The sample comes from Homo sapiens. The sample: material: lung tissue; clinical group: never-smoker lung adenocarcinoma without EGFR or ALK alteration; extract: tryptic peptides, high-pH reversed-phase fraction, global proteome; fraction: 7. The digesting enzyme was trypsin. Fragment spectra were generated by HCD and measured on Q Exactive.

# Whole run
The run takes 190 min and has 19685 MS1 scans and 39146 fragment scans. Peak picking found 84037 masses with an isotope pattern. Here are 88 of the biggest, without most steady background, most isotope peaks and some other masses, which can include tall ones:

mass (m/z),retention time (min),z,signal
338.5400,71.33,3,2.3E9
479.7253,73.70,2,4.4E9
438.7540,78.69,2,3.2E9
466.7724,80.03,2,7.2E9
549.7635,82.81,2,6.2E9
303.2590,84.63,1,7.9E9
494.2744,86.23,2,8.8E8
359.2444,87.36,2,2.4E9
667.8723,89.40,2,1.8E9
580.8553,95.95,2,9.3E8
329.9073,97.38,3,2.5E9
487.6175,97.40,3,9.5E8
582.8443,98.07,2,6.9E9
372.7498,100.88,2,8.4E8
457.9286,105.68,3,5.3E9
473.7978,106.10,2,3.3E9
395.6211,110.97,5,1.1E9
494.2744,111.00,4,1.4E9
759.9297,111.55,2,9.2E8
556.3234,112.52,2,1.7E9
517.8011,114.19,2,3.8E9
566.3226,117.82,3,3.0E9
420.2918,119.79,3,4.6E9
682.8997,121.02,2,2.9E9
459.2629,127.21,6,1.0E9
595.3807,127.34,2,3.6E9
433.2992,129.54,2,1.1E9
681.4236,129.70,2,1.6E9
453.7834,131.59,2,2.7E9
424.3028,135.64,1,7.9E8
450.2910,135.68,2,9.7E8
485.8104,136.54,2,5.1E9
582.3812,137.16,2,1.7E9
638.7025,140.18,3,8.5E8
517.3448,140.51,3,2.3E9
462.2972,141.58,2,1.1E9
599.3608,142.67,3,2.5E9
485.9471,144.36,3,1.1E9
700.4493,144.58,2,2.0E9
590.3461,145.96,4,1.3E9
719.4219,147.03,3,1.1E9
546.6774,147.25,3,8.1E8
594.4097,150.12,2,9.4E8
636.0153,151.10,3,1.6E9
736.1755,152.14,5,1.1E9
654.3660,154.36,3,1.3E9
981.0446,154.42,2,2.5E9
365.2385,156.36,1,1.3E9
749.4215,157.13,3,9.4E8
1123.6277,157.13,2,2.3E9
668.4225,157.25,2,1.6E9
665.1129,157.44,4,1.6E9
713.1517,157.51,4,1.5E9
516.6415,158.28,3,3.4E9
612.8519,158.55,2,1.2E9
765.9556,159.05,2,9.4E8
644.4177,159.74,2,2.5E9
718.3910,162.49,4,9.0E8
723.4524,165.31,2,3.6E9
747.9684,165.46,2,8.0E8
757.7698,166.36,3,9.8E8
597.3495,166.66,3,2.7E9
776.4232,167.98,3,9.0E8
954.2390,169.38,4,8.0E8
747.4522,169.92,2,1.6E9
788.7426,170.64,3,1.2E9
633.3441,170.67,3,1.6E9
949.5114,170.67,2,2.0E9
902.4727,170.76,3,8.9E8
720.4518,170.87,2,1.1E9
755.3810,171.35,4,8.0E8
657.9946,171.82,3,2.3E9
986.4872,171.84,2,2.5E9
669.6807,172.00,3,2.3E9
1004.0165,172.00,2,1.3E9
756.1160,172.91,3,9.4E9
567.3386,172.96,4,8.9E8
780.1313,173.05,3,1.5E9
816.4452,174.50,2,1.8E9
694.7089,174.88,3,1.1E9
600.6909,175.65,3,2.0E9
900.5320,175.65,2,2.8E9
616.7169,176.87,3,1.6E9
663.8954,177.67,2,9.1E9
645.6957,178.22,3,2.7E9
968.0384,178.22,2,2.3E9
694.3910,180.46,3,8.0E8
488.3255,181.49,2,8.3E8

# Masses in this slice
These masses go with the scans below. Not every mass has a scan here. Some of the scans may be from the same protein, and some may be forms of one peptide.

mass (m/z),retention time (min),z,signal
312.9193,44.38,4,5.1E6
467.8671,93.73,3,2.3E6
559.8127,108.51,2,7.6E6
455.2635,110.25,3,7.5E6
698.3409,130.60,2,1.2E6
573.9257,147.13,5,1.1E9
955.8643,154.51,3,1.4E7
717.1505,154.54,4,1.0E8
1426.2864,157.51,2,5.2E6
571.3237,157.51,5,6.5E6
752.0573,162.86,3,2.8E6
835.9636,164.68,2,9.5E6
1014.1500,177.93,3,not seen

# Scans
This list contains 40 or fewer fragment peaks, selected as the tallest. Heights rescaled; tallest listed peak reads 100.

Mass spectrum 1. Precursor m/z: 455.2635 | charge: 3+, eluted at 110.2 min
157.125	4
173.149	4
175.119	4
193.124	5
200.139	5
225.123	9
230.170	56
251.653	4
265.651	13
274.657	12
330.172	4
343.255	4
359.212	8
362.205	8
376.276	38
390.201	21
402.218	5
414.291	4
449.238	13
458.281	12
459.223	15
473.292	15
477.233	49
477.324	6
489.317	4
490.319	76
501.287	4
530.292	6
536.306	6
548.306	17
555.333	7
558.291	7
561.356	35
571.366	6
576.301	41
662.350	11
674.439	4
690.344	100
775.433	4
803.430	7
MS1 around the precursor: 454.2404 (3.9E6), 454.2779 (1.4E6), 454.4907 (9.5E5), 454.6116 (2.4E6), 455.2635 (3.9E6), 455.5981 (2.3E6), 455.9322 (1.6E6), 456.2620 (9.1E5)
Top candidate: [TMT6plex]-C[Carbamidomethyl]SVNLANK[TMT6plex] (0.99)
Fragment matches:
m/z 230.170: cleaved tag
m/z 362.205: a1+
m/z 376.276: y1+
m/z 390.201: b1+
m/z 449.238: a2+
m/z 459.223: b2-H2O+
m/z 473.292: y2-NH3+
m/z 477.233: b2+
m/z 490.319: y2+
m/z 548.306: a3+
m/z 558.291: b3-H2O+
m/z 561.356: y3+
m/z 576.301: b3+
m/z 662.350: a4+
m/z 674.439: y4+
m/z 690.344: b4+
m/z 775.433: a5+
m/z 803.430: b5+

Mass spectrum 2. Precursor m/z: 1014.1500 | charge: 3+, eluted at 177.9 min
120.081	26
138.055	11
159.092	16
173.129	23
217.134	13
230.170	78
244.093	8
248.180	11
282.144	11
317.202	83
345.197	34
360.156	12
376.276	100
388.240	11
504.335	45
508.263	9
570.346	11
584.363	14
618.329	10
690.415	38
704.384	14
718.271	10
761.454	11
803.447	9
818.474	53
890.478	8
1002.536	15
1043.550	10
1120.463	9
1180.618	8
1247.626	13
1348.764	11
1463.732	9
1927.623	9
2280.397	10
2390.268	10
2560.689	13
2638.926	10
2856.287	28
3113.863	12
Top candidate: unknown

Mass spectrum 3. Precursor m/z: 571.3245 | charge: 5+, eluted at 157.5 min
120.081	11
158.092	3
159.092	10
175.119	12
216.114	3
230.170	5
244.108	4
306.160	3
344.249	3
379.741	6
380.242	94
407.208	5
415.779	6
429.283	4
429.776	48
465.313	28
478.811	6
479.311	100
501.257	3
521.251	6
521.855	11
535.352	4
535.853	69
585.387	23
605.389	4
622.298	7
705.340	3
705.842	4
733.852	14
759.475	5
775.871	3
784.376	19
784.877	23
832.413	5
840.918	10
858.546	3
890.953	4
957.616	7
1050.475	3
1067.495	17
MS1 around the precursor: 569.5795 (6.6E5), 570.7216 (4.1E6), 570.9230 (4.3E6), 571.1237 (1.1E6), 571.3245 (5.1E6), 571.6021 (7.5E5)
Top candidate: [TMT6plex]-K[TMT6plex]GDVVIVLTGWRPGSGFTNTMR via the M+3 peak (0.99)
Fragment matches:
m/z 120.081: imm. F
m/z 158.092: y1-NH3+
m/z 159.092: imm. W
m/z 175.119: y1+
m/z 216.114: internal GW-CO
m/z 230.170: cleaved tag
m/z 244.108: internal GW
m/z 306.160: y2+
m/z 380.242: b3++
m/z 407.208: y3+
m/z 429.776: b4++
m/z 479.311: b5++
m/z 501.257: internal TGWR
m/z 521.251: y4+
m/z 535.853: b6++
m/z 585.387: b7++
m/z 622.298: y5+
m/z 705.340: y12++
m/z 705.842: y12++ isotope
m/z 733.852: y13++
m/z 759.475: b3+
m/z 784.376: y14++
m/z 784.877: y14++ isotope
m/z 832.413: y15-NH3++
m/z 840.918: y15++
m/z 858.546: b4+
m/z 957.616: b5+
m/z 1050.475: y10-NH3+
m/z 1067.495: y10+

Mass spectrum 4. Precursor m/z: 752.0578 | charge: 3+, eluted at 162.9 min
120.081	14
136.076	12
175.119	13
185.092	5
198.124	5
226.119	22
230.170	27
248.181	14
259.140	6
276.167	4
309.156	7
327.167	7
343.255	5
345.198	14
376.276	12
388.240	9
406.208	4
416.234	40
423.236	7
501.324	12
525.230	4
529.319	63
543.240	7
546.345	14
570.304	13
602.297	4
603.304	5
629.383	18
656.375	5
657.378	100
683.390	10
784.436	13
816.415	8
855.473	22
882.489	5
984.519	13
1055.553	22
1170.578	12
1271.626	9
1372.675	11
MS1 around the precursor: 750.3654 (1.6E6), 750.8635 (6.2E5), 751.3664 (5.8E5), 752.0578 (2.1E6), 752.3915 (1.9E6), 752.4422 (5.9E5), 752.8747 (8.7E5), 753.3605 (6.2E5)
Top candidate: [TMT6plex]-DALQPQTTDAEATIFFTR (0.99)
Fragment matches:
m/z 120.081: imm. F
m/z 175.119: y1+
m/z 198.124: internal QP-CO
m/z 226.119: internal QP
m/z 230.170: cleaved tag
m/z 259.140: y2-NH3+
m/z 276.167: y2+
m/z 309.156: internal PQT-H2O
m/z 327.167: internal PQT
m/z 345.198: b1+
m/z 388.240: a2+
m/z 406.208: y3-NH3+
m/z 416.234: b2+
m/z 423.236: y3+
m/z 501.324: a3+
m/z 529.319: b3+
m/z 543.240: internal PQTTD
m/z 570.304: y4+
m/z 629.383: a4+
m/z 657.378: b4+
m/z 683.390: y5+
m/z 784.436: y6+
m/z 855.473: y7+
m/z 882.489: b6+
m/z 984.519: y8+
m/z 1055.553: y9+
m/z 1170.578: y10+
m/z 1271.626: y11+
m/z 1372.675: y12+

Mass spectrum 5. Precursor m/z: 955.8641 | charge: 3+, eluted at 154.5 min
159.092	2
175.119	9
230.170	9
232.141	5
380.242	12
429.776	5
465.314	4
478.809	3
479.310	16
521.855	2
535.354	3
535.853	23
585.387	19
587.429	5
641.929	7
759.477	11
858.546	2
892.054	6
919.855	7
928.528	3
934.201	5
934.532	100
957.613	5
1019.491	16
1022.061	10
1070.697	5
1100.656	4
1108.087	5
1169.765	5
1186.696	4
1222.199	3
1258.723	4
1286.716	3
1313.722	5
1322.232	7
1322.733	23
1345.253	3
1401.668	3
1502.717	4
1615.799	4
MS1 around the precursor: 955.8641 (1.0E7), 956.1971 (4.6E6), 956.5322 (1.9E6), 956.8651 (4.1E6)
Top candidate: [TMT6plex]-K[TMT6plex]GDVVIVLTGWRPGSGFTNTM[Oxidation]R (0.90)
Fragment matches:
m/z 159.092: imm. W
m/z 175.119: y1+
m/z 230.170: cleaved tag
m/z 380.242: b3++
m/z 429.776: b4++
m/z 479.310: b5++
m/z 535.853: b6++
m/z 585.387: b7++
m/z 587.429: b1+
m/z 641.929: b8++
m/z 759.477: b3+
m/z 858.546: b4+
m/z 892.054: b12++
m/z 934.532: prec-CH4SO+++
m/z 957.613: b5+
m/z 1019.491: y10-CH4SO+
m/z 1070.697: b6+
m/z 1169.765: b7+
m/z 1222.199: b19++

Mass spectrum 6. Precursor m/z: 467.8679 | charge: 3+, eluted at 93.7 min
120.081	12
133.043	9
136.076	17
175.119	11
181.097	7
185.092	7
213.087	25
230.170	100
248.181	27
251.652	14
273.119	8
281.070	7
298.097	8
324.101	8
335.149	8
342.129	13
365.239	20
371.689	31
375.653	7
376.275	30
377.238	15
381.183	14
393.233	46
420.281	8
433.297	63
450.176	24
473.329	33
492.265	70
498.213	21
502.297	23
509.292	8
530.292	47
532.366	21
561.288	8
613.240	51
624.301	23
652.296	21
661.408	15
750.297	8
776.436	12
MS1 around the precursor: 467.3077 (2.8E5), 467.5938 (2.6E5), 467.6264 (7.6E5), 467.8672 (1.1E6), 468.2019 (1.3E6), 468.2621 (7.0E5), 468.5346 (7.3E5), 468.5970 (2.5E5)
Top candidate: [TMT6plex]-FDC[Carbamidomethyl]HYC[Carbamidomethyl]RD (0.99)
Fragment matches:
m/z 120.081: imm. F
m/z 133.043: imm. C(cam)
m/z 136.076: imm. Y
m/z 230.170: cleaved tag
m/z 273.119: y2-NH3+
m/z 375.653: y5++
m/z 377.238: b1+
m/z 450.176: y3+
m/z 492.265: b2+
m/z 613.240: y4+
m/z 624.301: a3+
m/z 652.296: b3+
m/z 750.297: y5+

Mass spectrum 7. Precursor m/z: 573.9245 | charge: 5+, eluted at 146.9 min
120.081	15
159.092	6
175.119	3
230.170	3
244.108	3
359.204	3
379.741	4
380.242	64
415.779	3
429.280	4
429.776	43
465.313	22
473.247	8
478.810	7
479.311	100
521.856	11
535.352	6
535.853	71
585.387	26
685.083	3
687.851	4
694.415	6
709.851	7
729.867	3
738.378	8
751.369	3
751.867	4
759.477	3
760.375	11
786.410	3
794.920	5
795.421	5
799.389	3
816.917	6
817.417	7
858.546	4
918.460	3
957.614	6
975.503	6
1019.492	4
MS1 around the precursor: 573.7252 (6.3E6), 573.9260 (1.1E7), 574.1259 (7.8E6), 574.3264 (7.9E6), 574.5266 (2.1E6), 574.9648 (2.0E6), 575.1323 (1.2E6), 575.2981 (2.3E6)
The same neutral mass as scan 5, in a different charge state, but 8 min earlier. Shared peaks include scan 5's b3++, b4+, b4++, b5+, b5++, b6++, b7++ and y1+.
Top candidate: [TMT6plex]-K[TMT6plex]GDVVIVLTGWRPGSGFTNTM[Oxidation]R (0.90)
Fragment matches:
m/z 120.081: imm. F
m/z 159.092: imm. W
m/z 175.119: y1+
m/z 230.170: cleaved tag
m/z 244.108: internal GW
m/z 359.204: y3-CH4SO+
m/z 380.242: b3++
m/z 429.776: b4++
m/z 473.247: y4-CH4SO+
m/z 479.311: b5++
m/z 535.853: b6++
m/z 585.387: b7++
m/z 694.415: b16+++
m/z 759.477: b3+
m/z 858.546: b4+
m/z 957.614: b5+
m/z 1019.492: y10-CH4SO+

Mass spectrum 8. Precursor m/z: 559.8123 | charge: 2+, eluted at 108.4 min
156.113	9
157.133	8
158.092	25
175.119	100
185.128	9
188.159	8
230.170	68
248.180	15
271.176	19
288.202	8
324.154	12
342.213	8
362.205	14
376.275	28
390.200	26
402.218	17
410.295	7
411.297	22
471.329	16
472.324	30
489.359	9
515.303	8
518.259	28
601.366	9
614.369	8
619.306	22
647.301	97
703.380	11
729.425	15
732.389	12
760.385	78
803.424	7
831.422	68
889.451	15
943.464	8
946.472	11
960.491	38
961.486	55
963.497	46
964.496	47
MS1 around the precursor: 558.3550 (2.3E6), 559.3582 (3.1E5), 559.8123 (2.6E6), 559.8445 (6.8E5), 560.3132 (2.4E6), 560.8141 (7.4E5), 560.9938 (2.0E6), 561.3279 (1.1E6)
Top candidate: [TMT6plex]-C[Carbamidomethyl]QELALR (0.99)
Fragment matches:
m/z 157.133: internal LA-CO
m/z 158.092: y1-NH3+
m/z 175.119: y1+
m/z 185.128: internal LA
m/z 230.170: cleaved tag
m/z 271.176: y2-NH3+
m/z 288.202: y2+
m/z 342.213: y3-NH3+
m/z 362.205: a1+
m/z 390.200: b1+
m/z 472.324: y4+
m/z 518.259: b2+
m/z 601.366: y5+
m/z 619.306: a3+
m/z 647.301: b3+
m/z 729.425: y6+
m/z 732.389: a4+
m/z 760.385: b4+
m/z 803.424: a5+
m/z 831.422: b5+

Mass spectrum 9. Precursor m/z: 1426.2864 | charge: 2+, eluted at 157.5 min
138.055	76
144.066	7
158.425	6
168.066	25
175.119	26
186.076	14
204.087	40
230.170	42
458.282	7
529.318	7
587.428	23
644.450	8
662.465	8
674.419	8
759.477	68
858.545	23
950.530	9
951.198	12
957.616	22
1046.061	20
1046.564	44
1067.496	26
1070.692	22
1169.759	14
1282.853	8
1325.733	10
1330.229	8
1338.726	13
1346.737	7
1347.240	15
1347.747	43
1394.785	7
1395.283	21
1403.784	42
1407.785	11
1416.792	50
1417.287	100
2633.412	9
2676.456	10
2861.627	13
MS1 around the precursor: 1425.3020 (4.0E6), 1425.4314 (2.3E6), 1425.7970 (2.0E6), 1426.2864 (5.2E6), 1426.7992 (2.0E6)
Top candidate: [TMT6plex]-K[TMT6plex]GDVVIVLTGWRPGSGFTNTMR via the M+2 peak (0.80) or [TMT6plex]-K[TMT6plex]GDVVIVLTGWRPGSGFTN[Deamidated]TMR via the M+1 peak (0.10)
Fragment matches for the leading candidate:
m/z 175.119: y1+
m/z 230.170: cleaved tag
m/z 587.428: b1+
m/z 644.450: b2+
m/z 759.477: b3+
m/z 858.545: b4+
m/z 957.616: b5+
m/z 1046.061: y19++
m/z 1046.564: y19++ isotope
m/z 1067.496: y10+
m/z 1070.692: b6+
m/z 1169.759: b7+
m/z 1282.853: b8+
m/z 1416.792: prec-NH3++
m/z 1417.287: prec-NH3++ isotope

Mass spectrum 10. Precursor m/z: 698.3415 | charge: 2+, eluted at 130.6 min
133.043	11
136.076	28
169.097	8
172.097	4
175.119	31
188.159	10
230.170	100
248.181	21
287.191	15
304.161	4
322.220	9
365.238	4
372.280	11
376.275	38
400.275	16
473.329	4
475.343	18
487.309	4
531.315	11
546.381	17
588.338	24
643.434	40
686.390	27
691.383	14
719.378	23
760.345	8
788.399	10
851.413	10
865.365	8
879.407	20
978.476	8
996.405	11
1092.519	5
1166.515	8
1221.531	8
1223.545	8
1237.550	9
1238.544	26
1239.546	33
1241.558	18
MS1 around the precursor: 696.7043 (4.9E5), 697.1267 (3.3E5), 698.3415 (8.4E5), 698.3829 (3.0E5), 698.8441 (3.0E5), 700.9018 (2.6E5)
Top candidate: [TMT6plex]-GLMGMC[Carbamidomethyl]VNER (0.99)
Fragment matches:
m/z 133.043: imm. C(cam)
m/z 175.119: y1+
m/z 230.170: cleaved tag
m/z 287.191: b1+
m/z 304.161: y2+
m/z 372.280: a2+
m/z 400.275: b2+
m/z 531.315: b3+
m/z 588.338: b4+
m/z 691.383: a5+
m/z 719.378: b5+
m/z 851.413: a6+
m/z 865.365: y7+
m/z 879.407: b6+
m/z 978.476: b7+
m/z 996.405: y8+
m/z 1092.519: b8+

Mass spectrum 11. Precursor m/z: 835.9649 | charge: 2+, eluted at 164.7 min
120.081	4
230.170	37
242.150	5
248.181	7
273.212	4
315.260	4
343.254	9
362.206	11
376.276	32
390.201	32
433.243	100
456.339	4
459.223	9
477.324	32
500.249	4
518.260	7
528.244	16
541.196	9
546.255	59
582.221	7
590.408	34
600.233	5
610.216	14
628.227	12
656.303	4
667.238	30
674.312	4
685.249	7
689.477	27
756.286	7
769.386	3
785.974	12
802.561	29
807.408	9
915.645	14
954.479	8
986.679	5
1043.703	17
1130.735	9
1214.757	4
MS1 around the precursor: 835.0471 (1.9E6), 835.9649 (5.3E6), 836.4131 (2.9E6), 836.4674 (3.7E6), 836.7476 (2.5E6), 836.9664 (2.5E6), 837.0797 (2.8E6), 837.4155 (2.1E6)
Top candidate: [TMT6plex]-C[Carbamidomethyl]C[Trioxidation]SGAIIVLTK[TMT6plex] (0.90)
Fragment matches:
m/z 230.170: cleaved tag
m/z 242.150: internal GAI
m/z 362.206: a1+
m/z 376.276: y1+
m/z 390.201: b1+
m/z 477.324: y2+
m/z 541.196: b2+
m/z 590.408: y3+
m/z 600.233: a3+
m/z 610.216: b3-H2O+
m/z 628.227: b3+
m/z 667.238: b4-H2O+
m/z 685.249: b4+
m/z 689.477: y4+
m/z 756.286: b5+
m/z 802.561: y5+
m/z 915.645: y6+
m/z 986.679: y7+
m/z 1043.703: y8+
m/z 1130.735: y9+

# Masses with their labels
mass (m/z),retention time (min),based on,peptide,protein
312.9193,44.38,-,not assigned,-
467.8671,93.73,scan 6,[TMT6plex]-FDC[Carbamidomethyl]HYC[Carbamidomethyl]RD,FHL1 (or a close relative)
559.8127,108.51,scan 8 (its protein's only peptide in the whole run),[TMT6plex]-C[Carbamidomethyl]QELALR,YAP1 (rests on one peptide)
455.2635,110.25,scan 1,[TMT6plex]-C[Carbamidomethyl]SVNLANK[TMT6plex],FHL1 (or a close relative)
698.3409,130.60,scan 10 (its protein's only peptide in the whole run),[TMT6plex]-GLMGMC[Carbamidomethyl]VNER,FKBP10 (rests on one peptide)
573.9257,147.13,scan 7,[TMT6plex]-K[TMT6plex]GDVVIVLTGWRPGSGFTNTM[Oxidation]R,PKM
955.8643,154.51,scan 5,[TMT6plex]-K[TMT6plex]GDVVIVLTGWRPGSGFTNTM[Oxidation]R,PKM
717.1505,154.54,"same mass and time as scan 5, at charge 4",[TMT6plex]-K[TMT6plex]GDVVIVLTGWRPGSGFTNTM[Oxidation]R,PKM
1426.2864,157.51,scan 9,[TMT6plex]-K[TMT6plex]GDVVIVLTGWRPGSGFTNTMR via the M+2 peak (uncertain),PKM
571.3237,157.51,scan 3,[TMT6plex]-K[TMT6plex]GDVVIVLTGWRPGSGFTNTMR via the M+3 peak,PKM
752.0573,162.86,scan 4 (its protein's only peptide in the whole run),[TMT6plex]-DALQPQTTDAEATIFFTR,PIK3C2A (rests on one peptide)
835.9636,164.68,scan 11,[TMT6plex]-C[Carbamidomethyl]C[Trioxidation]SGAIIVLTK[TMT6plex],PKM
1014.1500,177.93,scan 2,not assigned,-

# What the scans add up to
- Scans 1 and 6: 2 peptides of Isoform 1 of Four and a half LIM domains protein 1 (FHL1, Q13642-1). These scans cover residues 5-12 and 255-262 of its 280 residues. Each could also come from a close relative.
- Scans 3, 5, 7, 9 and 11: 2 peptides of Pyruvate kinase PKM (PKM, P14618). These scans cover residues 423-433 and 505-526 of its 531 residues.